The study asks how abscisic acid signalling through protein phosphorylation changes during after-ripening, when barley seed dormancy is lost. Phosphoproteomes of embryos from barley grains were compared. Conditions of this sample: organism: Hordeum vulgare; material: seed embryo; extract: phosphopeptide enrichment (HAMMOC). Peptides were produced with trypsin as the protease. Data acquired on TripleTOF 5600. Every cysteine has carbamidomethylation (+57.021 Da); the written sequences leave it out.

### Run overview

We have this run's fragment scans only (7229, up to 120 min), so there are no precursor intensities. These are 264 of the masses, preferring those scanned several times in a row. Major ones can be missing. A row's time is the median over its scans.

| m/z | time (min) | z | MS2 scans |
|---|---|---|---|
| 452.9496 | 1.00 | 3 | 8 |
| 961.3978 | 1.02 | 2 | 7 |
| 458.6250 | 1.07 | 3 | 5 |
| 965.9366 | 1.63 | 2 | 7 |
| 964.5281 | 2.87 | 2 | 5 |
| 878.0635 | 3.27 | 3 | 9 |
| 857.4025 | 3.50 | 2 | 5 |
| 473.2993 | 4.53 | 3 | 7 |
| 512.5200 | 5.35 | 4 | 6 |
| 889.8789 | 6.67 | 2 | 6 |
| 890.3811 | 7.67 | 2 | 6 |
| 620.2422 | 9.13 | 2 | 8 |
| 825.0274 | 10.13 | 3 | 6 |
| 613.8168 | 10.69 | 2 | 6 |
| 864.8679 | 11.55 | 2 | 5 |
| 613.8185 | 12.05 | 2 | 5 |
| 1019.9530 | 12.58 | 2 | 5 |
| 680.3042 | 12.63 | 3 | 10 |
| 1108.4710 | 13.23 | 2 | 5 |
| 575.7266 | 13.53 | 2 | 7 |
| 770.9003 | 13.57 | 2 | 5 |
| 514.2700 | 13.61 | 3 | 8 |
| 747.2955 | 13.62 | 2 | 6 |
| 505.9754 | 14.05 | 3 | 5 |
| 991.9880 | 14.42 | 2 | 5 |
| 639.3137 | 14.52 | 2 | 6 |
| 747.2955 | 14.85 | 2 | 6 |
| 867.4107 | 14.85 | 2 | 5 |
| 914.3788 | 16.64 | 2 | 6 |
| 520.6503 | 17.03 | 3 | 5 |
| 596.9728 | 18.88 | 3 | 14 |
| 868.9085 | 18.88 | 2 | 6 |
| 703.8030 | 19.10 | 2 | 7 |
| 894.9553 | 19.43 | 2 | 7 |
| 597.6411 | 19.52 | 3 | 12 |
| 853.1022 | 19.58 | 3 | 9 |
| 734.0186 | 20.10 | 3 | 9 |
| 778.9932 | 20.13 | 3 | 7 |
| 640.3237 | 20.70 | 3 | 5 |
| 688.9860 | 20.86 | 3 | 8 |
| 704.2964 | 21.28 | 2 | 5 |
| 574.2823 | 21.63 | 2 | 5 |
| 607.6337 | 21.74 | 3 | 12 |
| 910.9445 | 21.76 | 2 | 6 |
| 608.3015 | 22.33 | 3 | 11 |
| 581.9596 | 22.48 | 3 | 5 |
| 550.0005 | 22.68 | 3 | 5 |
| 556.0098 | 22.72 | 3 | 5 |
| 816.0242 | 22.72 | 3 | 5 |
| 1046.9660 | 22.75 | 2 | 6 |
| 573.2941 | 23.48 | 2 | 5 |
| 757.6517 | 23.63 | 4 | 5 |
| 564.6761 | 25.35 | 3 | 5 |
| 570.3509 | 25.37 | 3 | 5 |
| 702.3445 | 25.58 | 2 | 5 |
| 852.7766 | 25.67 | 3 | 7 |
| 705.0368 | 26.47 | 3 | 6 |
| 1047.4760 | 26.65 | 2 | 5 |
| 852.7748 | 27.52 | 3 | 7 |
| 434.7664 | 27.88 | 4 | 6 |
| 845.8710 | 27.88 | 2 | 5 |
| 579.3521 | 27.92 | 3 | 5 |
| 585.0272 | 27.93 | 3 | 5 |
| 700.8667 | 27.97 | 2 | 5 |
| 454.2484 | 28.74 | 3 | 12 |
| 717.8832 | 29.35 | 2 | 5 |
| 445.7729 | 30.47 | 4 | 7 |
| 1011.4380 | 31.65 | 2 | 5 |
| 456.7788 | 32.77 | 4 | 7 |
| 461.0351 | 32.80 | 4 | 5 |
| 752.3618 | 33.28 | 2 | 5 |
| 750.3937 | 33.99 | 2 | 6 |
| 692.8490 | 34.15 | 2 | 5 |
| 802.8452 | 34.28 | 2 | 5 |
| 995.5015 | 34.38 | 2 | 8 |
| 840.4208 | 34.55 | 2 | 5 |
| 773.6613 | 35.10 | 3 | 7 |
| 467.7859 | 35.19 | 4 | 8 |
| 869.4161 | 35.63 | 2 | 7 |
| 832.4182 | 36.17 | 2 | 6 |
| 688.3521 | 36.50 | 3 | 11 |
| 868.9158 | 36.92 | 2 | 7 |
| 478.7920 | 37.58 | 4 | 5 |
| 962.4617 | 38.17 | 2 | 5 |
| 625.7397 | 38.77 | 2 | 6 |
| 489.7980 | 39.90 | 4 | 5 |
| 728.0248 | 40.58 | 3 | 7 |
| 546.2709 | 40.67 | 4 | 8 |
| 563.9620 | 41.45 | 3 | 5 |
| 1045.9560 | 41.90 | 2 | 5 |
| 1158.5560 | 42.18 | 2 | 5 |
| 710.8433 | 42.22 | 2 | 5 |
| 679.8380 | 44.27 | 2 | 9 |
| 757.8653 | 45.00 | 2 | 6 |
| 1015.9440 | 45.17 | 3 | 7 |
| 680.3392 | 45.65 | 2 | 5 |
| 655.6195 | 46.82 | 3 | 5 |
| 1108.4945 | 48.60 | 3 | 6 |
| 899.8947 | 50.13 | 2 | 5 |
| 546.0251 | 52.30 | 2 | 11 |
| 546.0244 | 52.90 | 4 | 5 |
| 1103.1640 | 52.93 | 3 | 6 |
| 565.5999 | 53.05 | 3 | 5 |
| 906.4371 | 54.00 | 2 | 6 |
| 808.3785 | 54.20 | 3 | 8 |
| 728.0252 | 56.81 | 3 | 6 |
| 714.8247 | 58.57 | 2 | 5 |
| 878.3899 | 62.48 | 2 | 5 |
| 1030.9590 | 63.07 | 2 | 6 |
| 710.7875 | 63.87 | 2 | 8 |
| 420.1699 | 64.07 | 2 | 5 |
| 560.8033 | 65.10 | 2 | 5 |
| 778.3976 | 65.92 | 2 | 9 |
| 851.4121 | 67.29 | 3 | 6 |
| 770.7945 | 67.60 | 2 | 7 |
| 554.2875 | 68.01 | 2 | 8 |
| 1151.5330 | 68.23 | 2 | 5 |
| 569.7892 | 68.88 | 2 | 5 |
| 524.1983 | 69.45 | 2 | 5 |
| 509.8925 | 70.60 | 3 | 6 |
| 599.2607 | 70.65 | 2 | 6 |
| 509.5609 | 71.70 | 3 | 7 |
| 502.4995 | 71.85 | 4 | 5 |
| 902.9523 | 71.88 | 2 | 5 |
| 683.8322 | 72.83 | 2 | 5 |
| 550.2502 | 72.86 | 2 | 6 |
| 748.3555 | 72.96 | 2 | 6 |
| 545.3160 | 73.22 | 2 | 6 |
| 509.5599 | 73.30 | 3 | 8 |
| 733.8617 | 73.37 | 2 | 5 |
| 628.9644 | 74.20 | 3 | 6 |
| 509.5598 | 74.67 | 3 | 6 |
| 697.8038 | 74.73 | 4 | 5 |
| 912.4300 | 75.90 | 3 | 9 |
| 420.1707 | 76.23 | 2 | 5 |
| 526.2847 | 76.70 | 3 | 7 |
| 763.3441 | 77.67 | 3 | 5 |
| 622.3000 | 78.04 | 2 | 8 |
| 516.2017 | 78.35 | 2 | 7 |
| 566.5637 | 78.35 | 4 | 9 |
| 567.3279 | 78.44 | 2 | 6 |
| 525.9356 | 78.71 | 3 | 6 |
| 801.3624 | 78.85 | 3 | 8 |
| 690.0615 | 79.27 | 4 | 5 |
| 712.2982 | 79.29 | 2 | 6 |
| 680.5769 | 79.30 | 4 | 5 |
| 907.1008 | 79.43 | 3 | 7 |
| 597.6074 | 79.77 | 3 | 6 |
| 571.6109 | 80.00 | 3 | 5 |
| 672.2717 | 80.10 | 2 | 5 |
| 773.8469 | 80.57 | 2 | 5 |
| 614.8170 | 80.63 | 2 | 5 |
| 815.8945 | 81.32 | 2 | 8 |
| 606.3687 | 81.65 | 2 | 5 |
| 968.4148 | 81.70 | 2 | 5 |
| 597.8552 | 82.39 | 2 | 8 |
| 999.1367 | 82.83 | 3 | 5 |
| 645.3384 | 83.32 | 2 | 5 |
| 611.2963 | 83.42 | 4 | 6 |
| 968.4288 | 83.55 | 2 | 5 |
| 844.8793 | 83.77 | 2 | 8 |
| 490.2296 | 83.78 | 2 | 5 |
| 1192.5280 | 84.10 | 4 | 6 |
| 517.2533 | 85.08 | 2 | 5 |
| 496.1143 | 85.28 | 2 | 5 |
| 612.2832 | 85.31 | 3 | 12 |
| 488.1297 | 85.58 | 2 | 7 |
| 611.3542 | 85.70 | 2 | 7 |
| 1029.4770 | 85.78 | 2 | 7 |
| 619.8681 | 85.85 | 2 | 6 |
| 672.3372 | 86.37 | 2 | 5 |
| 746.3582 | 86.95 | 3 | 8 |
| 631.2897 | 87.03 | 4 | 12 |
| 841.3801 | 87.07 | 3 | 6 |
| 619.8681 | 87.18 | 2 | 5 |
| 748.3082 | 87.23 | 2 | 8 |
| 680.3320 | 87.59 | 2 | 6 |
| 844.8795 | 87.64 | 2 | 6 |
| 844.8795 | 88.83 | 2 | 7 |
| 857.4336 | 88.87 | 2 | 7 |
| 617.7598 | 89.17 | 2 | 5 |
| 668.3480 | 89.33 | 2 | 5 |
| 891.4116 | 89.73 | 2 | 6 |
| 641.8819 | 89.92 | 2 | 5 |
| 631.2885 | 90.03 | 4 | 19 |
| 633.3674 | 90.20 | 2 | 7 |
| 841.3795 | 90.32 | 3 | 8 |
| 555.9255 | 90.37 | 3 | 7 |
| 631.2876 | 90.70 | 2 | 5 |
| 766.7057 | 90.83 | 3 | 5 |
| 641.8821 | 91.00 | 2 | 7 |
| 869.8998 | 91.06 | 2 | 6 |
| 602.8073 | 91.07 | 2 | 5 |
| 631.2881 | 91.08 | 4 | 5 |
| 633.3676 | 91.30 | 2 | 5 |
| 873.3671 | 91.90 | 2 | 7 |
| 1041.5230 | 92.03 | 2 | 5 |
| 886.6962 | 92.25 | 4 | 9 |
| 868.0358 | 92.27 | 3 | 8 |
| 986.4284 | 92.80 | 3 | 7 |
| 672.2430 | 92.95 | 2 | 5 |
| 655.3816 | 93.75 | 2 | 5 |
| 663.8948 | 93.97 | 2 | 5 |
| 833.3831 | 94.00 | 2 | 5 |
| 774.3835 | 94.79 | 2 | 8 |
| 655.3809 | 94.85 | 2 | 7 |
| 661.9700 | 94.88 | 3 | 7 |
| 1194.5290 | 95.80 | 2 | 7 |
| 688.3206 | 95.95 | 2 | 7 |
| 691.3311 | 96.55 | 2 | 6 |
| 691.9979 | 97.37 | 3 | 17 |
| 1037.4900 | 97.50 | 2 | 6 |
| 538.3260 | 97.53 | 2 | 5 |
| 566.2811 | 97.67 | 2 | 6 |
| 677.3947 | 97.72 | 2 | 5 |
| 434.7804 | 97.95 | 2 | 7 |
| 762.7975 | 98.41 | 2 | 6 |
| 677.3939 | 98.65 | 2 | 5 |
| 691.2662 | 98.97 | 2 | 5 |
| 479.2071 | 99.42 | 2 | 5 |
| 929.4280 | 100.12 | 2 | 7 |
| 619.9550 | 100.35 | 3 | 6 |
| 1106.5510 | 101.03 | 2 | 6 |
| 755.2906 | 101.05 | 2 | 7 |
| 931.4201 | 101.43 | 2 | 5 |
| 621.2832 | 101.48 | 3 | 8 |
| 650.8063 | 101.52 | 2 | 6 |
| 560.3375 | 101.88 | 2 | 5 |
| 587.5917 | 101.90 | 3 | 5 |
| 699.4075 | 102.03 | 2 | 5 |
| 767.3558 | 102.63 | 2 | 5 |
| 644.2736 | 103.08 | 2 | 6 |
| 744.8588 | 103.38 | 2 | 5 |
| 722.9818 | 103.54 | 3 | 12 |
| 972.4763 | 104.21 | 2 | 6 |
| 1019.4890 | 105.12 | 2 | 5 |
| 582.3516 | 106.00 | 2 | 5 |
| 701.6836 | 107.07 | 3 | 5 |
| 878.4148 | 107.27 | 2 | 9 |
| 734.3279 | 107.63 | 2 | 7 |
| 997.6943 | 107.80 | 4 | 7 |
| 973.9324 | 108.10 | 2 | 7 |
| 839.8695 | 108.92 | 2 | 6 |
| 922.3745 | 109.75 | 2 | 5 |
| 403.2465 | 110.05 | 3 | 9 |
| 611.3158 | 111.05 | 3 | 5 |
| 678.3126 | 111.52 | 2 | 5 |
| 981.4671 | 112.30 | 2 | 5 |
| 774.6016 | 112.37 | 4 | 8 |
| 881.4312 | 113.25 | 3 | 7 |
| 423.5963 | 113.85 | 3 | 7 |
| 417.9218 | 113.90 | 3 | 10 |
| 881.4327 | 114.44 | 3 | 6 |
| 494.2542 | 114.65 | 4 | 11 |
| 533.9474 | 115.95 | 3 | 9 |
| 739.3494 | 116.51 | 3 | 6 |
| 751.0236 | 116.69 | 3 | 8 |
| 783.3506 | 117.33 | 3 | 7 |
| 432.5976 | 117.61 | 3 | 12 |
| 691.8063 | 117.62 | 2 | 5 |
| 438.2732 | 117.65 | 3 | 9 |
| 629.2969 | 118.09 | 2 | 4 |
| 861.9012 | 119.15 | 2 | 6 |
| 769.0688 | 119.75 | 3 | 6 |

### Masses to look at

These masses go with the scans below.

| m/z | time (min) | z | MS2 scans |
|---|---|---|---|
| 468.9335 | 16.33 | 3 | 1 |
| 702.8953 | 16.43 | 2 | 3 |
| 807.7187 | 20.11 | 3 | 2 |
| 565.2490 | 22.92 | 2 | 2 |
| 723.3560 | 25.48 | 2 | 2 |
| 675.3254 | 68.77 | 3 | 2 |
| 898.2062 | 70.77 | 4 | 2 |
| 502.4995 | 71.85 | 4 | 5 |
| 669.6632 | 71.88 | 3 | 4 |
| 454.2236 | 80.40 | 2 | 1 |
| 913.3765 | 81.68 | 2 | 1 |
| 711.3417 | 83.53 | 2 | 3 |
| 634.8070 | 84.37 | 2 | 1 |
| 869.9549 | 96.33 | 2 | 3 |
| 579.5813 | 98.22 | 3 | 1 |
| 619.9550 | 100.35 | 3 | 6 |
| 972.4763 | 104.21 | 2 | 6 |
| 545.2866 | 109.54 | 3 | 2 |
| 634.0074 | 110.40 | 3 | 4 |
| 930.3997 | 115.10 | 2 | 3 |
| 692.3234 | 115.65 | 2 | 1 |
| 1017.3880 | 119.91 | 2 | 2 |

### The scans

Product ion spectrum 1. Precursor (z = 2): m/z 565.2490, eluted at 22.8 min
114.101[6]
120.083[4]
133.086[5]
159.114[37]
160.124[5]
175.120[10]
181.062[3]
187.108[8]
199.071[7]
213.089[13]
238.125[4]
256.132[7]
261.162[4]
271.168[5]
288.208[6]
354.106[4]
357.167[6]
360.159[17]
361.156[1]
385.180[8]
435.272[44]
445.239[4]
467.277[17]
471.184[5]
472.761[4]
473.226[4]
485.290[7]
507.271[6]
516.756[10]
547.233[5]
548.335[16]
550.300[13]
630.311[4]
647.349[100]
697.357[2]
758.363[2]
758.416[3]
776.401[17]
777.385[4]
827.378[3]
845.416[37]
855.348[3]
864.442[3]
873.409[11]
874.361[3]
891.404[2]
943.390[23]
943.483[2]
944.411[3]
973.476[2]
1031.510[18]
Fragment assignments: {"120.083": "imm. F", "159.114": "a2", "175.120": "y1", "187.108": "b2", "213.089": "internal PD", "256.132": "b3-H3PO4", "261.162": "internal FI", "288.208": "y2", "354.106": "b3", "435.272": "y3", "550.300": "y4", "647.349": "y5", "776.401": "y6", "845.416": "y7-H3PO4", "943.390": "y7"}
Ranking:
- SVS[Phospho]EPDFIR (99%)

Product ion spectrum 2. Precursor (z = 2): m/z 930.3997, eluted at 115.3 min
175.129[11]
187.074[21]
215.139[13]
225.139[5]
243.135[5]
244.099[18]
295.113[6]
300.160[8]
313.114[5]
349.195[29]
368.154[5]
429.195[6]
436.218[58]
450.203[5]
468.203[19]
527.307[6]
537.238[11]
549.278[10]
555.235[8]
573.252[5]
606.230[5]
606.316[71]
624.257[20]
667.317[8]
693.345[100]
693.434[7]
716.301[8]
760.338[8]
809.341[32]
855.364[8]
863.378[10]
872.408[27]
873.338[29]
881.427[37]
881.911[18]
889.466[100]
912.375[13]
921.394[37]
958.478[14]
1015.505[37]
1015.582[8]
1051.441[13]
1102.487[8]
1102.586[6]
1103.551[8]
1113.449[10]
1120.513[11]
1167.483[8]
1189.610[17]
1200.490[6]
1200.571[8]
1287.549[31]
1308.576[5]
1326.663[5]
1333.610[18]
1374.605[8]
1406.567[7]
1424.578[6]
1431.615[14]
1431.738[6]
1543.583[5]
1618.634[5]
Fragment assignments: {"215.139": "a2", "243.135": "b2", "300.160": "b3", "429.195": "b4", "436.218": "y4", "468.203": "b5-H2O", "555.235": "b6-H2O", "573.252": "b6", "606.316": "y6", "667.317": "y15-H3PO4++", "693.345": "y7", "716.301": "y15++", "760.338": "y17-H3PO4++", "809.341": "y17++", "881.427": "parent-H3PO4++", "889.466": "y9", "921.394": "parent-H2O++", "958.478": "y10-H3PO4", "1015.505": "y11-H3PO4", "1287.549": "y13", "1333.610": "y15-H3PO4", "1374.605": "y14", "1406.567": "b15-H2O", "1424.578": "b15", "1431.615": "y15"}
Ranking:
- ELGEGSSSGS[Phospho]PVSGLSSSR (90%)

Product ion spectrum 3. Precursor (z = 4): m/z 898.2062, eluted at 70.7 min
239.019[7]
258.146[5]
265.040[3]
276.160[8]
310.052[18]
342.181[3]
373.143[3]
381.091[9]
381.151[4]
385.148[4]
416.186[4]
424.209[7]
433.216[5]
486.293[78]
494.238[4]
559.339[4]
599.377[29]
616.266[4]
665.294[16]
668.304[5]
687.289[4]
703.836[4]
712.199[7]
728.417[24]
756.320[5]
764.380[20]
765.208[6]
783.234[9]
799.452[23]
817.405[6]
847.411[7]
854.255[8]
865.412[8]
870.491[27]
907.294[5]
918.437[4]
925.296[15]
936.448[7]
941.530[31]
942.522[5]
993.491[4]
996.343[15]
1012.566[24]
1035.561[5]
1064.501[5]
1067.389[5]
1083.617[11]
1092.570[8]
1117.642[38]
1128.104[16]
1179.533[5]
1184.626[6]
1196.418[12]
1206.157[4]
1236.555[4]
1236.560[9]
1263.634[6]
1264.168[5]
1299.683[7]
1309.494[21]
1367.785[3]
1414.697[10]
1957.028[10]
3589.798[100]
Fragment assignments: {"381.151": "b4", "424.209": "b9-H2O++", "433.216": "b9++", "494.238": "b5", "665.294": "b7", "703.836": "b16++", "764.380": "b8", "817.405": "b18++", "847.411": "b9-H2O", "865.412": "b9", "918.437": "b10-H2O", "936.448": "b10", "993.491": "b11", "1035.561": "y19++", "1064.501": "b12", "1092.570": "y20++", "1117.642": "y11", "1128.104": "y21++", "1179.533": "b13", "1206.157": "y23++", "1236.560": "b14", "1263.634": "y24++", "1367.785": "y13", "1957.028": "y18", "3589.798": "parent"}
Ranking:
- HAGDLGNVTAGADGVANINVTDCHIPLAGPHSIIGR (90%)

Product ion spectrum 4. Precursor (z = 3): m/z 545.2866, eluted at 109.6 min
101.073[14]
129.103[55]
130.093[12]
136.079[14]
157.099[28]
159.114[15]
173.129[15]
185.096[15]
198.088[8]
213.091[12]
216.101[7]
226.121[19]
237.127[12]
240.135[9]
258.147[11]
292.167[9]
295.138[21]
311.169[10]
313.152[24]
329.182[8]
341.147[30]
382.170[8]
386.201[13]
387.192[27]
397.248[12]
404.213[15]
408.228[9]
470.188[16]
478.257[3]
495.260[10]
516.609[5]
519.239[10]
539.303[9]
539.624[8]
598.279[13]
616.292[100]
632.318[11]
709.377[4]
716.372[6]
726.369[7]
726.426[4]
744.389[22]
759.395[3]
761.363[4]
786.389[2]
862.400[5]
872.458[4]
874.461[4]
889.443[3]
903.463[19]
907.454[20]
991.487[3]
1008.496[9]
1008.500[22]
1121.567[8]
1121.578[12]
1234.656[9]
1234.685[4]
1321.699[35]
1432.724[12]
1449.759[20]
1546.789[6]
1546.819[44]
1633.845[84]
Fragment assignments: {"101.073": "imm. Q", "129.103": "y1-H2O", "136.079": "imm. Y", "157.099": "a2", "185.096": "b2", "258.147": "y2-H2O", "292.167": "internal YK", "295.138": "b3-H2O", "311.169": "internal QSI-H2O", "313.152": "b3", "329.182": "internal QSI", "341.147": "internal PDQ", "382.170": "b4-H2O", "386.201": "y3-H2O", "387.192": "y3-NH3", "404.213": "y3", "470.188": "internal PDQE", "495.260": "b5-H2O", "519.239": "y4", "598.279": "y5-H2O", "616.292": "y5", "709.377": "b7-H2O", "716.372": "y12-H2O++", "726.369": "y6-H2O", "744.389": "y6", "872.458": "b8-H2O", "889.443": "y7-H2O", "907.454": "y7", "991.487": "y8-NH3", "1008.500": "y8", "1121.578": "y9", "1234.656": "y10", "1321.699": "y11", "1432.724": "y12-NH3", "1449.759": "y12", "1546.819": "y13", "1633.845": "parent"}
Ranking:
- SPQSIITYKPDQEK (99%)

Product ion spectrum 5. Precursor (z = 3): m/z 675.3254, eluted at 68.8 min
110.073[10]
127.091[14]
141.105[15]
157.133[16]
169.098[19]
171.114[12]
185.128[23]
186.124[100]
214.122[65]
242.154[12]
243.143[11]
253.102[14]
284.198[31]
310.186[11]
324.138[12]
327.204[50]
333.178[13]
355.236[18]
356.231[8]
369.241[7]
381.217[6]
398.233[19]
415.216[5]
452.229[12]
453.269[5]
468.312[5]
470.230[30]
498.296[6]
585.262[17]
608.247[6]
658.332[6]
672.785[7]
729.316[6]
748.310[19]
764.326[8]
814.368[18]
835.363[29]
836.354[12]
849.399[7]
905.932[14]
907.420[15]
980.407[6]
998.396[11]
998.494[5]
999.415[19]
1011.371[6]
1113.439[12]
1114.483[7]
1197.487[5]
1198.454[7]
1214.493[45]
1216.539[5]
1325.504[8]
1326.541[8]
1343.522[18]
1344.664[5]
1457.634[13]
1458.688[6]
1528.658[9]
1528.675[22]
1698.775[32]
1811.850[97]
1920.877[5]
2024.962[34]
Fragment assignments: {"110.073": "imm. H", "157.133": "internal LA-CO", "171.114": "internal AV", "185.128": "internal LA", "186.124": "a2", "214.122": "b2", "284.198": "internal VLA", "327.204": "b3", "333.178": "y3", "355.236": "internal LAVA", "381.217": "b4-NH3", "398.233": "b4", "415.216": "internal ALET", "452.229": "y4-H2O", "470.230": "y4", "585.262": "y5", "764.326": "y13++", "835.363": "y7", "849.399": "y15++", "905.932": "y16++", "980.407": "y8-H2O", "1113.439": "y9", "1197.487": "y10-NH3", "1214.493": "y10", "1325.504": "y11-H2O", "1343.522": "y11"}
Ranking:
- NVLAVALETDYSYDHADK (99%)

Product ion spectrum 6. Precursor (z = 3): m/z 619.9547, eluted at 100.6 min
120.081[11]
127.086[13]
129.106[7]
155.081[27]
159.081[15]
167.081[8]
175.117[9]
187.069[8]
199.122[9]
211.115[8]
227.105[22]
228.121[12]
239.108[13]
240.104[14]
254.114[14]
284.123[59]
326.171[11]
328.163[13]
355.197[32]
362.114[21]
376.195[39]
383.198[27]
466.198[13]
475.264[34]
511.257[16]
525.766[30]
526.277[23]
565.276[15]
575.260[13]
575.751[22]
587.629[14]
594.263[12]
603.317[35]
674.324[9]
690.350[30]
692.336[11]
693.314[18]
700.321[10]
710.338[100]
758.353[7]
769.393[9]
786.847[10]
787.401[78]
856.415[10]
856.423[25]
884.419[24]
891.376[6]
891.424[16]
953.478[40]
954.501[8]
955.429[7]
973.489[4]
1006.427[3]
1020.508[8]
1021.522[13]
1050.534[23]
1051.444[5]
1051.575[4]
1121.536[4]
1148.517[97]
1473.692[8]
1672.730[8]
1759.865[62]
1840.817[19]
Fragment assignments: {"127.086": "a2", "155.081": "b2", "175.117": "y1", "284.123": "b3", "326.171": "internal PEV", "328.163": "internal QQA", "355.197": "a4", "376.195": "y3", "383.198": "b4", "475.264": "y4", "511.257": "b5", "525.766": "y10-H3PO4++", "603.317": "y5", "690.350": "y6", "692.336": "b7-H2O", "693.314": "b7-NH3", "710.338": "b7", "769.393": "y7-H2O", "787.401": "y7", "856.423": "y8-H3PO4", "953.478": "y9-H3PO4", "973.489": "b10-H3PO4", "1050.534": "y10-H3PO4", "1051.444": "y9", "1148.517": "y10"}
Ranking:
- GPEVQQAPPS[Phospho]PSQVSNR (99%)

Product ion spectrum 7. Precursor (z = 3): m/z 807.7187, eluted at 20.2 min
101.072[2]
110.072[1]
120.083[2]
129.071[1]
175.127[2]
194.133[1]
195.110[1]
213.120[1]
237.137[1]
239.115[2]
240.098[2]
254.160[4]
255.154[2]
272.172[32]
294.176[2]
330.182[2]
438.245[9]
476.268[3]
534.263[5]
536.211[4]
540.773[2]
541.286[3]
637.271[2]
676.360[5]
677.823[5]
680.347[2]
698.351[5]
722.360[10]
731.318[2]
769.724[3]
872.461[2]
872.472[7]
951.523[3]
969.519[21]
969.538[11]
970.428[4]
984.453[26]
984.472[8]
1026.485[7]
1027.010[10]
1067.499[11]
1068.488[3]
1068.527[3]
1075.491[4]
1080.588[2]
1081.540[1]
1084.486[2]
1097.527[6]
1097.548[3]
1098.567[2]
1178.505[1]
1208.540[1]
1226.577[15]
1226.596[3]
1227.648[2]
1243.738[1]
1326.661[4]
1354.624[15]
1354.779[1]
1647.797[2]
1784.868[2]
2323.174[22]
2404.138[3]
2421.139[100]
Fragment assignments: {"101.072": "imm. Q", "110.072": "imm. H", "120.083": "imm. F", "237.137": "b2-NH3", "239.115": "internal HT", "254.160": "b2", "272.172": "y2", "438.245": "y4-H3PO4", "476.268": "b5-NH3", "534.263": "y9++", "637.271": "y5", "676.360": "y6-H3PO4", "677.823": "b13++", "722.360": "b8", "872.472": "y8-H3PO4", "969.519": "y9-H3PO4", "984.453": "b10", "1026.485": "b20-H3PO4++", "1067.499": "y9", "1075.491": "b20++", "1084.486": "y20++", "1097.527": "b11", "1226.577": "b12", "1354.624": "b13", "1647.797": "b16", "1784.868": "b17", "2421.139": "parent"}
Ranking:
- PRPAAGGDFDIEQPPVHTPS[Phospho]PR (95%)

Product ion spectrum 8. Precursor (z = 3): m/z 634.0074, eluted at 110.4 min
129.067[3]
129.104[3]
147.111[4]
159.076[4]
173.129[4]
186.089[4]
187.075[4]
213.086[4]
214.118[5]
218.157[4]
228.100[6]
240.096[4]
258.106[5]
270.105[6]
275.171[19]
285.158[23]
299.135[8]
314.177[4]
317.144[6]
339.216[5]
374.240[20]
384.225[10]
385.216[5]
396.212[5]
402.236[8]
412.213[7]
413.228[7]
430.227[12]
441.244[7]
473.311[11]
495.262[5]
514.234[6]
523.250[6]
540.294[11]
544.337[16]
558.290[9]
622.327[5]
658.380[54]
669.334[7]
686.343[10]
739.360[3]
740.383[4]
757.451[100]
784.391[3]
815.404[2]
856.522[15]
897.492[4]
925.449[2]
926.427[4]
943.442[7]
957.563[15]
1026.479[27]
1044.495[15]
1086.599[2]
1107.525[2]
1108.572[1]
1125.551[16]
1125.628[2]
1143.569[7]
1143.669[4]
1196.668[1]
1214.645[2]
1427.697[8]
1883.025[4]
Fragment assignments: {"129.067": "internal AG", "147.111": "y1", "159.076": "b2", "214.118": "internal VN", "228.100": "b3-H2O", "240.096": "internal AGE-H2O", "258.106": "internal AGE", "275.171": "y3", "299.135": "b4-H2O", "317.144": "b4", "374.240": "y4", "384.225": "internal VVNA", "412.213": "b5-H2O", "430.227": "b5", "441.244": "internal ALQQ", "473.311": "y5", "544.337": "y6", "558.290": "b6", "658.380": "y7", "686.343": "b7", "739.360": "b8-H2O", "757.451": "y8", "856.522": "y9", "925.449": "b10-H2O", "926.427": "b10-NH3", "943.442": "b10", "957.563": "y10", "1026.479": "b11-H2O", "1044.495": "b11", "1086.599": "y11", "1125.551": "b12-H2O", "1125.628": "y12-H2O", "1143.569": "b12", "1196.668": "y13-H2O", "1214.645": "y13", "1427.697": "b15"}
Ranking:
- TGSALQQAGETVVNAVVGAK (99%)

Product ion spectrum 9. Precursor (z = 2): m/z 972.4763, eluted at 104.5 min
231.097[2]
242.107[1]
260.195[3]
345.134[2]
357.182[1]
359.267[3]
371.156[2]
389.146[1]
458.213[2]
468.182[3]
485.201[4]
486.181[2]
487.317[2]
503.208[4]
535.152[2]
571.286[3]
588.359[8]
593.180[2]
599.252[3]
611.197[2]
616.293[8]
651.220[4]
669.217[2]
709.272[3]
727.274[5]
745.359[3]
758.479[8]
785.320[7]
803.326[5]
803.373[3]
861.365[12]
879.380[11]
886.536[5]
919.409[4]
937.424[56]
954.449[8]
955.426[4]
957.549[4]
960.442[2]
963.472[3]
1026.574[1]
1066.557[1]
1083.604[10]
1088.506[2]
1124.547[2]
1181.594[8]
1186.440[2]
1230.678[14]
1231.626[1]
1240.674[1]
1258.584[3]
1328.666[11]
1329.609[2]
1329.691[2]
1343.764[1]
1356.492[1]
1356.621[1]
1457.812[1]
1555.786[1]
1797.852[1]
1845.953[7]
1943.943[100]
Fragment assignments: {"260.195": "y2", "359.267": "y3", "371.156": "b4-H2O", "485.201": "b5-H2O", "486.181": "b5-NH3", "487.317": "y4", "503.208": "b5", "616.293": "b6", "745.359": "b7-H2O", "758.479": "y7", "803.373": "b8-NH3", "886.536": "y8", "960.442": "b10-H3PO4", "963.472": "parent-H2O++", "1026.574": "y10-H3PO4", "1083.604": "y11-H3PO4", "1088.506": "b11-H3PO4", "1181.594": "y11", "1230.678": "y12-H3PO4", "1258.584": "b13-H3PO4", "1328.666": "y12", "1343.764": "y13-H3PO4", "1457.812": "y14-H3PO4", "1555.786": "y14", "1797.852": "b17", "1943.943": "parent"}
Ranking:
- SATENIFGS[Phospho]AQGLTQVLK (99%)

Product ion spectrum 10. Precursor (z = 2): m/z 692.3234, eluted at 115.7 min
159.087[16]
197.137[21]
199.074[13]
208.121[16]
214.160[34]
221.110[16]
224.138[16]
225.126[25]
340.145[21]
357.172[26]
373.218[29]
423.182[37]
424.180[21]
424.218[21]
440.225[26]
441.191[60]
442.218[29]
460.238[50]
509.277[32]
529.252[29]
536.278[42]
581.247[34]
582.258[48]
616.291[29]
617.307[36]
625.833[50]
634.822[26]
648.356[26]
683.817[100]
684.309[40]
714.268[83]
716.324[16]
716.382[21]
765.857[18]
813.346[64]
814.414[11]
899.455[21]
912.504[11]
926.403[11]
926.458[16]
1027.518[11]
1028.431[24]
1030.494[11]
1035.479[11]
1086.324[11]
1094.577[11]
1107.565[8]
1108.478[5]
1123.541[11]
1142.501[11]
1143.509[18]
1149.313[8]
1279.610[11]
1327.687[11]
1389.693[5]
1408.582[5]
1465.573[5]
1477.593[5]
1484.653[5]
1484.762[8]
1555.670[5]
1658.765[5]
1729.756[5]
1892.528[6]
Fragment assignments: {"224.138": "b2-H2O", "225.126": "b2-NH3", "340.145": "b3-NH3", "357.172": "b3", "441.191": "b4-NH3", "460.238": "y4", "529.252": "y5-H3PO4", "616.291": "y6-H3PO4", "683.817": "parent-NH3++", "714.268": "y6", "813.346": "y7", "1108.478": "b10", "1142.501": "y10"}
Ranking:
- QLDTLVSS[Phospho]PSEK (95%)

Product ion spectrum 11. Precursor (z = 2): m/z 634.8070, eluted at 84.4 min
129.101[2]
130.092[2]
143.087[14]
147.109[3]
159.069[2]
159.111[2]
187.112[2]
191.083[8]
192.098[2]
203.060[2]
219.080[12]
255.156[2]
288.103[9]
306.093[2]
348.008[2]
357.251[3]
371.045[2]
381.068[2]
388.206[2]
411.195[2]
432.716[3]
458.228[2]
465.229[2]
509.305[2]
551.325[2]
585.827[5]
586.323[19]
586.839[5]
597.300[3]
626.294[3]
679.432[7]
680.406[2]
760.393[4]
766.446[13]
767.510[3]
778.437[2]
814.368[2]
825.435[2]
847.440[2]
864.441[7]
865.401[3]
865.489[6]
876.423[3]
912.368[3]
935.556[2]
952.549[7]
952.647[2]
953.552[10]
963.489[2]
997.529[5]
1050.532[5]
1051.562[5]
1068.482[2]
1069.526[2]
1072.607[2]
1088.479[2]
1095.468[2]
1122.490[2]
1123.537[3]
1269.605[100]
Fragment assignments: {"129.101": "y1-H2O", "191.083": "a2", "219.080": "b2", "288.103": "b3-H2O", "357.251": "y3", "432.716": "y7++", "585.827": "parent-H3PO4++", "626.294": "parent-NH3++", "679.432": "y6-H2O", "680.406": "y6-NH3", "766.446": "y7-H3PO4", "864.441": "y7", "912.368": "b8", "952.549": "y9-H3PO4", "963.489": "y8", "1050.532": "y9", "1122.490": "b10"}
Ranking:
- SMSVS[Phospho]PRSPIK (50%)
- SMSVSPRS[Phospho]PIK (50%)

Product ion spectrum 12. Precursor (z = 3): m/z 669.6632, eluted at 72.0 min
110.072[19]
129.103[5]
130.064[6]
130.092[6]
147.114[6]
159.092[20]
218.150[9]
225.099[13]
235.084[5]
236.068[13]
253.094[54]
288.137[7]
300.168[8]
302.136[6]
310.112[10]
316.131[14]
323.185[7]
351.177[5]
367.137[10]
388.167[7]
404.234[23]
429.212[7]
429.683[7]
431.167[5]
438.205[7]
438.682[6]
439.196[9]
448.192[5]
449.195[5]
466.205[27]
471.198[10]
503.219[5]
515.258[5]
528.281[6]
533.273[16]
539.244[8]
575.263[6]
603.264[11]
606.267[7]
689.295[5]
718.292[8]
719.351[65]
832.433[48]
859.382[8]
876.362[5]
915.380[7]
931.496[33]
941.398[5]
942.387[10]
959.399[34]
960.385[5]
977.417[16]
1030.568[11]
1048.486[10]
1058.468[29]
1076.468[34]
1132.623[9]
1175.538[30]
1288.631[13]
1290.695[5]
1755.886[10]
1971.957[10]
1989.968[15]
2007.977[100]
Fragment assignments: {"110.072": "imm. H", "129.103": "y1-H2O", "147.114": "y1", "159.092": "imm. W", "218.150": "y2", "225.099": "a2", "235.084": "b2-H2O", "253.094": "b2", "288.137": "internal WE-CO", "300.168": "internal LW", "302.136": "b6++", "310.112": "b3", "316.131": "internal WE", "351.177": "y5-H2O++", "367.137": "b4", "388.167": "b8++", "404.234": "y3", "429.212": "internal LWE", "429.683": "b9-H2O++", "438.682": "b9++", "448.192": "b5-H2O", "466.205": "b5", "515.258": "y4-H2O", "528.281": "internal VLWE", "533.273": "y4", "603.264": "b6", "718.292": "b7", "719.351": "y5", "832.433": "y6", "876.362": "b9", "931.496": "y7", "959.399": "b10-H2O", "977.417": "b10", "1030.568": "y8", "1048.486": "a11", "1058.468": "b11-H2O", "1076.468": "b11", "1175.538": "b12", "1288.631": "b13"}
Ranking:
- DHGGVHDGTTVVLWEWAK (99%)

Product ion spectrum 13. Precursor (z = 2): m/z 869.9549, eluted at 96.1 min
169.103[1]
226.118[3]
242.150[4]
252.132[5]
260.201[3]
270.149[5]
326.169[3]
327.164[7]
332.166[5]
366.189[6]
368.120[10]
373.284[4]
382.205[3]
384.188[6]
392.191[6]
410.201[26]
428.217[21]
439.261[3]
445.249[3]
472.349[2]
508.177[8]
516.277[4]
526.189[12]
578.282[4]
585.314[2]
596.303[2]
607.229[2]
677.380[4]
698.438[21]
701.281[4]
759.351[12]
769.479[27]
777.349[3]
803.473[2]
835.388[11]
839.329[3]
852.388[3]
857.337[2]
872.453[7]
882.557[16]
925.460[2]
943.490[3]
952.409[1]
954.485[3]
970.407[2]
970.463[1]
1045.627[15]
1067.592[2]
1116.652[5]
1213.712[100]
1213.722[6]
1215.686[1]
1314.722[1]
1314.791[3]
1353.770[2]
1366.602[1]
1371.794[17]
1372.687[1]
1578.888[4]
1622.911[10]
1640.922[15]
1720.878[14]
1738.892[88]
Fragment assignments: {"260.201": "y2", "270.149": "b3-H3PO4", "326.169": "internal PEV", "327.164": "b4-H3PO4", "368.120": "b3", "373.284": "y3", "428.217": "b5-H3PO4", "472.349": "y4", "508.177": "b5-H2O", "516.277": "internal PAYIA", "526.189": "b5", "596.303": "b7-H3PO4", "677.380": "y13-H2O++", "698.438": "y6", "769.479": "y7", "839.329": "b8-H2O", "857.337": "b8", "872.453": "b9-H3PO4", "882.557": "y8", "943.490": "b10-H3PO4", "952.409": "b9-H2O", "1045.627": "y9", "1116.652": "y10", "1213.722": "y11", "1314.791": "y12", "1353.770": "y13-H2O", "1371.794": "y13", "1738.892": "parent"}
Ranking:
- S[Phospho]TVGTPAYIAPEVLLK (65%)
- S[Phospho]TVGTPAYIAPEVLIK (15%)
- ST[Phospho]VGTPAYIAPEVLLK (15%)

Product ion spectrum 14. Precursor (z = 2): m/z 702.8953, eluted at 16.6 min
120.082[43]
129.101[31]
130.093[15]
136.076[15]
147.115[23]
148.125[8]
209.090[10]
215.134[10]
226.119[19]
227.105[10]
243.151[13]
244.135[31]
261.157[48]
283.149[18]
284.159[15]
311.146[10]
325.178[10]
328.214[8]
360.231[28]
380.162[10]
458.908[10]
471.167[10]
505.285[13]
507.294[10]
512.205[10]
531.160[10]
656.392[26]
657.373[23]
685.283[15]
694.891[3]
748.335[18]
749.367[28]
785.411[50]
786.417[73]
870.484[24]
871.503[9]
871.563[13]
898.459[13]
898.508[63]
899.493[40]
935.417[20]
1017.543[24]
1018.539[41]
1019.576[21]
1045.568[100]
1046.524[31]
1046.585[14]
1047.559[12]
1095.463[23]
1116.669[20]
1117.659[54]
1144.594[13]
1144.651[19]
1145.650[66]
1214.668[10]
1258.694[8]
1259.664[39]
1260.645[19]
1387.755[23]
Fragment assignments: {"120.082": "imm. F", "147.115": "y1", "244.135": "y2-NH3", "261.157": "y2", "360.231": "y3", "507.294": "y4", "785.411": "b7", "898.508": "b8", "1018.539": "y9-H2O", "1045.568": "b9", "1144.651": "b10", "1258.694": "b11"}
Ranking:
- RVLTGEELFVNK (90%)

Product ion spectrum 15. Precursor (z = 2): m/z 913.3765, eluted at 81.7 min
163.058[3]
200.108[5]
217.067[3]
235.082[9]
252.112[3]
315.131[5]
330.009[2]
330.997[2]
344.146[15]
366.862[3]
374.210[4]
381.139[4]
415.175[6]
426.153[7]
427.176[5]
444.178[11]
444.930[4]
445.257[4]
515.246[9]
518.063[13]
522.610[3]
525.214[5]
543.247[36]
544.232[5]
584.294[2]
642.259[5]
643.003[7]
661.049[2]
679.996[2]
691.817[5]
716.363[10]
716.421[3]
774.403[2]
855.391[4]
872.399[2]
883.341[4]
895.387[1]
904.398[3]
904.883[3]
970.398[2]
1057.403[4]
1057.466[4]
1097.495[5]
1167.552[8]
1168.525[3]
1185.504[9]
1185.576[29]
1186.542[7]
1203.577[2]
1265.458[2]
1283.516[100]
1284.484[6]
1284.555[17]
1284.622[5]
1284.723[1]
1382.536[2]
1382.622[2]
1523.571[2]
Fragment assignments: {"315.131": "b3", "344.146": "internal DEV", "374.210": "y4", "444.178": "b4", "445.257": "y5", "515.246": "a5", "543.247": "b5", "642.259": "y13++", "716.363": "y8", "904.883": "parent-NH3++", "970.398": "y10", "1283.516": "y13", "1284.622": "y14-H3PO4", "1382.622": "y14", "1523.571": "b15"}
Ranking:
- AQDEVPESSS[Phospho]PSSAAAGR (60%)
- AQDEVPESS[Phospho]SPSSAAAGR (30%)

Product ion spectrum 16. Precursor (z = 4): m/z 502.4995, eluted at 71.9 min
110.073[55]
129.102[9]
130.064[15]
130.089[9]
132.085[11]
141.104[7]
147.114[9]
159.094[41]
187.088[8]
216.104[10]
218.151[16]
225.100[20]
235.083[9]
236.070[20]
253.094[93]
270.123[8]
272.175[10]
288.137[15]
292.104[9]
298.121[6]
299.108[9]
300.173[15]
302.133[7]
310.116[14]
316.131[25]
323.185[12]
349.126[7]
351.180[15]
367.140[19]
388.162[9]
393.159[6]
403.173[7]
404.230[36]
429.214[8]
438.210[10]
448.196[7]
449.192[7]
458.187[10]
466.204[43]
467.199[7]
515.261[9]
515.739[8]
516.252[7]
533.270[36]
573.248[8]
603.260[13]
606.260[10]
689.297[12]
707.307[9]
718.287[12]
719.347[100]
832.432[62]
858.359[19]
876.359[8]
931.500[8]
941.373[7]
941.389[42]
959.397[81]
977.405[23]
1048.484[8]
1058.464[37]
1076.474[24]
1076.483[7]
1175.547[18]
The same neutral mass as scan 12, at another charge and at about the same time. Recurring here: scan 12's b12, y1, y2, y3, y4, y5, y6 and y7.
Fragment assignments: {"110.073": "imm. H", "129.102": "y1-H2O", "130.089": "y1-NH3", "147.114": "y1", "159.094": "imm. W", "218.151": "y2", "225.100": "a2", "235.083": "b2-H2O", "253.094": "b2", "272.175": "internal LW-CO", "292.104": "b3-H2O", "300.173": "internal LW", "302.133": "b6++", "310.116": "b3", "316.131": "internal WE", "349.126": "b4-H2O", "351.180": "y5-H2O++", "367.140": "b4", "388.162": "b8++", "404.230": "y3", "429.214": "internal LWE", "438.210": "a5", "448.196": "b5-H2O", "466.204": "b5", "515.261": "y4-H2O", "516.252": "y4-NH3", "533.270": "y4", "573.248": "internal WEWA", "603.260": "b6", "718.287": "b7", "719.347": "y5", "832.432": "y6", "858.359": "b9-H2O", "876.359": "b9", "931.500": "y7", "959.397": "b10-H2O", "977.405": "b10", "1048.484": "a11", "1058.464": "b11-H2O", "1076.474": "b11", "1175.547": "b12"}
Ranking:
- DHGGVHDGTTVVLWEWAK (99%)

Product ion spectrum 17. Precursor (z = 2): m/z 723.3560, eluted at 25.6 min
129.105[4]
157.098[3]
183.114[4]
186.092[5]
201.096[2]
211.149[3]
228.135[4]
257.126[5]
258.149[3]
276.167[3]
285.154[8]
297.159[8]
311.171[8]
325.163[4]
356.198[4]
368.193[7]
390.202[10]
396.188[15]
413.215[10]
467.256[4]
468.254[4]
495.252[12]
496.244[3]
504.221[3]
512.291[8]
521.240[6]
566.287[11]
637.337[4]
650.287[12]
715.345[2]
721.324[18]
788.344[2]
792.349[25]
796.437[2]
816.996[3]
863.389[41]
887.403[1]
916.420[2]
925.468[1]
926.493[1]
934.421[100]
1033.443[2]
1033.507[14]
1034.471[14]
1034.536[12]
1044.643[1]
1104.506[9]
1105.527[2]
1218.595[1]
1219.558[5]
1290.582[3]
Fragment assignments: {"129.105": "a2", "157.098": "b2", "228.135": "b3", "257.126": "internal ANA", "258.149": "y2-H2O", "356.198": "internal VANA", "390.202": "y3", "396.188": "b5-NH3", "413.215": "b5", "495.252": "b6-NH3", "504.221": "y4-NH3", "512.291": "b6", "521.240": "y4", "566.287": "b7-NH3", "637.337": "b8-NH3", "650.287": "y5", "721.324": "y6", "792.349": "y7", "796.437": "b10", "863.389": "y8", "916.420": "y9-H2O", "925.468": "b11", "934.421": "y9", "1033.507": "y10", "1218.595": "y12"}
Ranking:
- GVANAVAAAAEMNEK (99%)

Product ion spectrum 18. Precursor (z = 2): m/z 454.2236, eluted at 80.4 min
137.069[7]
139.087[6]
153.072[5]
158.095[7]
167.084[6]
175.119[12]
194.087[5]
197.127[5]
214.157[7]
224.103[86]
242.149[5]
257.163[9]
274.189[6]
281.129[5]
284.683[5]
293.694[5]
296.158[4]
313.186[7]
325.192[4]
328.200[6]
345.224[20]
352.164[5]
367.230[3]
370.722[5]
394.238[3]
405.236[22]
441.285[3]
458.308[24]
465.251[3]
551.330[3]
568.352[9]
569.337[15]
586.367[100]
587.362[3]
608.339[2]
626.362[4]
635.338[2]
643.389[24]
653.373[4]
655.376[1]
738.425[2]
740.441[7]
Fragment assignments: {"167.084": "b2-H3PO4", "175.119": "y1", "214.157": "internal QL-CO", "224.103": "b3-H3PO4", "242.149": "internal QL", "257.163": "y2-NH3", "274.189": "y2", "313.186": "internal QLA", "328.200": "y3-NH3", "345.224": "y3", "352.164": "b4-H3PO4", "370.722": "y7++", "405.236": "parent-H3PO4++", "441.285": "y4-NH3", "458.308": "y4", "569.337": "y5-NH3", "586.367": "y5", "626.362": "y6-NH3", "643.389": "y6", "740.441": "y7"}
Ranking:
- S[Phospho]PGQLAVR (99%)

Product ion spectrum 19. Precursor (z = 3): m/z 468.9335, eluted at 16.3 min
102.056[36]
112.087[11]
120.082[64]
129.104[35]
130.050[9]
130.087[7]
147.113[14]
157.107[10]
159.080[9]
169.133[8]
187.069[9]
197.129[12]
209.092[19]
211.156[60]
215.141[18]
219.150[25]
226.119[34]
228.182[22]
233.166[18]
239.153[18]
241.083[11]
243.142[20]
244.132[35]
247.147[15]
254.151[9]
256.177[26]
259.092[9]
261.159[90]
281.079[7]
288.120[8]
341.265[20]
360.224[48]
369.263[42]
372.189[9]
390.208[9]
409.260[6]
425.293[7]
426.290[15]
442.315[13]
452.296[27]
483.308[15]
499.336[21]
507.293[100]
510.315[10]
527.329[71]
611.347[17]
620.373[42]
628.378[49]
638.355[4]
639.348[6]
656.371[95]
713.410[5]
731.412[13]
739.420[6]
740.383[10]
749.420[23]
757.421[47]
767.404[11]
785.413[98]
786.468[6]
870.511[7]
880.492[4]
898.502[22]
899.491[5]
The same neutral mass as scan 14, at another charge and at about the same time. Shared peaks include scan 14's b7, b8, y1, y2, y3 and y4.
Fragment assignments: {"102.056": "imm. E", "112.087": "imm. R-NH3", "120.082": "imm. F", "129.104": "y1-H2O", "130.087": "y1-NH3", "147.113": "y1", "197.129": "internal LT-H2O", "215.141": "internal LT", "228.182": "a2", "239.153": "b2-NH3", "241.083": "internal EE-H2O", "244.132": "y2-NH3", "254.151": "y4++", "256.177": "b2", "259.092": "internal EE", "261.159": "y2", "288.120": "internal TGE", "341.265": "a3", "360.224": "y3", "369.263": "b3", "452.296": "b4-H2O", "499.336": "a5", "507.293": "y4", "527.329": "b5", "620.373": "y5", "628.378": "a6", "638.355": "b6-H2O", "639.348": "b6-NH3", "656.371": "b6", "731.412": "y6-H2O", "749.420": "y6", "757.421": "a7", "767.404": "b7-H2O", "785.413": "b7", "880.492": "b8-H2O", "898.502": "b8"}
Ranking:
- RVLTGEELFVNK (99%)

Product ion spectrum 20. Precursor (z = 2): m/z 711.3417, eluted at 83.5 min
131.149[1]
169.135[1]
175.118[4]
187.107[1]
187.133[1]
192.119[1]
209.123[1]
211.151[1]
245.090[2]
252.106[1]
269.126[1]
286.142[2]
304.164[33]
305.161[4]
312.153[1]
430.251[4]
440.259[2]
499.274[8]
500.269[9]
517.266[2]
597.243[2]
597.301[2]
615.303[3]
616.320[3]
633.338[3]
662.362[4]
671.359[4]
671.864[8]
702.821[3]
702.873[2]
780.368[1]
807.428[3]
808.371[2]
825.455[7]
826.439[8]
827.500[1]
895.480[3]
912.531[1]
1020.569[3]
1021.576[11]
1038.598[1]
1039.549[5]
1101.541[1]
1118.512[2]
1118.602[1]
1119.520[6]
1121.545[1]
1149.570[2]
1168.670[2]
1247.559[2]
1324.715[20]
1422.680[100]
Fragment assignments: {"175.118": "y1", "187.107": "b2", "304.164": "y2", "312.153": "internal PVD", "597.243": "b5", "597.301": "y5-H2O", "615.303": "y5", "662.362": "parent-H3PO4++", "702.821": "parent-NH3++", "807.428": "y7-H2O", "825.455": "y7", "1118.512": "b10", "1149.570": "b11-H3PO4", "1247.559": "b11"}
Ranking:
- SVSRS[Phospho]PLPVDER (70%)
- SVS[Phospho]RSPLPVDER (15%)

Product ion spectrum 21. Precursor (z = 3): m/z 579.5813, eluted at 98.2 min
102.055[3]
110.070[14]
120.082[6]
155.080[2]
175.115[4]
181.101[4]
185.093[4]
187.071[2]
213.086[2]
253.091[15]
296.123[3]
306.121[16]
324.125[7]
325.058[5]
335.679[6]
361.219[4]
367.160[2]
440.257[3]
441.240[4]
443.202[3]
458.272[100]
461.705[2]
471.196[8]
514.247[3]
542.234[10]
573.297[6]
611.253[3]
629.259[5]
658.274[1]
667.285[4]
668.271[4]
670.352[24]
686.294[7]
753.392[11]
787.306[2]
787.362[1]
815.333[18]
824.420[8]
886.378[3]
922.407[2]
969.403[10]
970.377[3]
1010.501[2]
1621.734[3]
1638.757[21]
Fragment assignments: {"102.055": "imm. E", "110.070": "imm. H", "120.082": "imm. F", "185.093": "internal PS", "187.071": "internal DA", "213.086": "internal PD", "253.091": "b2", "306.121": "b3-H2O", "324.125": "b3", "335.679": "y6++", "361.219": "y3", "440.257": "y4-H2O", "441.240": "y4-NH3", "443.202": "a4", "458.272": "y4", "461.705": "y8++", "471.196": "b4", "542.234": "b5", "573.297": "y5", "611.253": "b6-H2O", "629.259": "b6", "668.271": "b7-H2O", "670.352": "y6", "686.294": "b7", "753.392": "y7-H3PO4", "815.333": "b8", "824.420": "y8-H3PO4", "886.378": "b9", "922.407": "y8", "969.403": "b10-H3PO4", "1010.501": "y10-H3PO4"}
Ranking:
- HDAFASGEAT[Phospho]PDPSVR (99%)

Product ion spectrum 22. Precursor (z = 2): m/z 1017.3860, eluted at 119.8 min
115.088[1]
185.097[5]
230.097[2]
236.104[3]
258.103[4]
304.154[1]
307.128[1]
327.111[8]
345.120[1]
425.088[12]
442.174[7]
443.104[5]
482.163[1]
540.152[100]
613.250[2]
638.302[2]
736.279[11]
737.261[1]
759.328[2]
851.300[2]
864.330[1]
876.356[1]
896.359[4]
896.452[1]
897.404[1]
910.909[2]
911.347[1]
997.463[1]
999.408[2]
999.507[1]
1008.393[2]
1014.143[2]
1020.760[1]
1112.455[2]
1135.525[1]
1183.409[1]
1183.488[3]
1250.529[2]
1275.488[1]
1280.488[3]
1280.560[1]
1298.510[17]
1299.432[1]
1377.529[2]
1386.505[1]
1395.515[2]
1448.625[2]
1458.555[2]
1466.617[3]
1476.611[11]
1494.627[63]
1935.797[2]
Fragment assignments: {"345.120": "y3-H3PO4", "425.088": "y3-H2O", "442.174": "y4-H3PO4", "443.104": "y3", "540.152": "y4", "613.250": "b6-H2O", "638.302": "y6-H3PO4", "736.279": "y6", "759.328": "b7", "851.300": "y7", "876.356": "b16++", "896.359": "b8", "1008.393": "parent-H2O++", "1112.455": "b10", "1183.488": "b11", "1275.488": "y11", "1280.488": "b12-H2O", "1298.510": "b12", "1377.529": "b13-H2O", "1386.505": "y12-NH3", "1476.611": "b14-H2O", "1494.627": "b14"}
Ranking:
- EDDASIQHTDADPVPCS[Phospho]P (90%)

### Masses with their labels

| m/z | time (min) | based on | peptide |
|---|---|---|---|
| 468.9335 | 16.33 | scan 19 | RVLTGEELFVNK |
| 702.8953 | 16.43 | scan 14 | RVLTGEELFVNK |
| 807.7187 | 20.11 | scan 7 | PRPAAGGDFDIEQPPVHTPS[Phospho]PR |
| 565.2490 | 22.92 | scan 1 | SVS[Phospho]EPDFIR |
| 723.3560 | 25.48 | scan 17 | GVANAVAAAAEMNEK |
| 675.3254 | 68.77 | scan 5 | NVLAVALETDYSYDHADK |
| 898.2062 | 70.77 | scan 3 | HAGDLGNVTAGADGVANINVTDCHIPLAGPHSIIGR |
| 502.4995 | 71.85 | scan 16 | DHGGVHDGTTVVLWEWAK |
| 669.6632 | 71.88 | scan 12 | DHGGVHDGTTVVLWEWAK |
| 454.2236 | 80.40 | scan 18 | S[Phospho]PGQLAVR |
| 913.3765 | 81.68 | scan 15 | AQDEVPESSS[Phospho]PSSAAAGR (site uncertain) |
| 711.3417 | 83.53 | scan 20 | SVSRS[Phospho]PLPVDER (site uncertain) |
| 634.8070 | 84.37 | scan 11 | SMSVS[Phospho]PRSPIK (site uncertain) |
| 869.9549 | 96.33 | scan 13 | S[Phospho]TVGTPAYIAPEVLLK (site uncertain) |
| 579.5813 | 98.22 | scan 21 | HDAFASGEAT[Phospho]PDPSVR |
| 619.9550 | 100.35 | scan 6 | GPEVQQAPPS[Phospho]PSQVSNR |
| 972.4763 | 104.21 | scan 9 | SATENIFGS[Phospho]AQGLTQVLK |
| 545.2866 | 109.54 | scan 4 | SPQSIITYKPDQEK |
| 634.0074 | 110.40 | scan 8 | TGSALQQAGETVVNAVVGAK |
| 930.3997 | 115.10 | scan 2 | ELGEGSSSGS[Phospho]PVSGLSSSR |
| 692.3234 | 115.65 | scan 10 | QLDTLVSS[Phospho]PSEK |
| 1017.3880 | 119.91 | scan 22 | EDDASIQHTDADPVPCS[Phospho]P |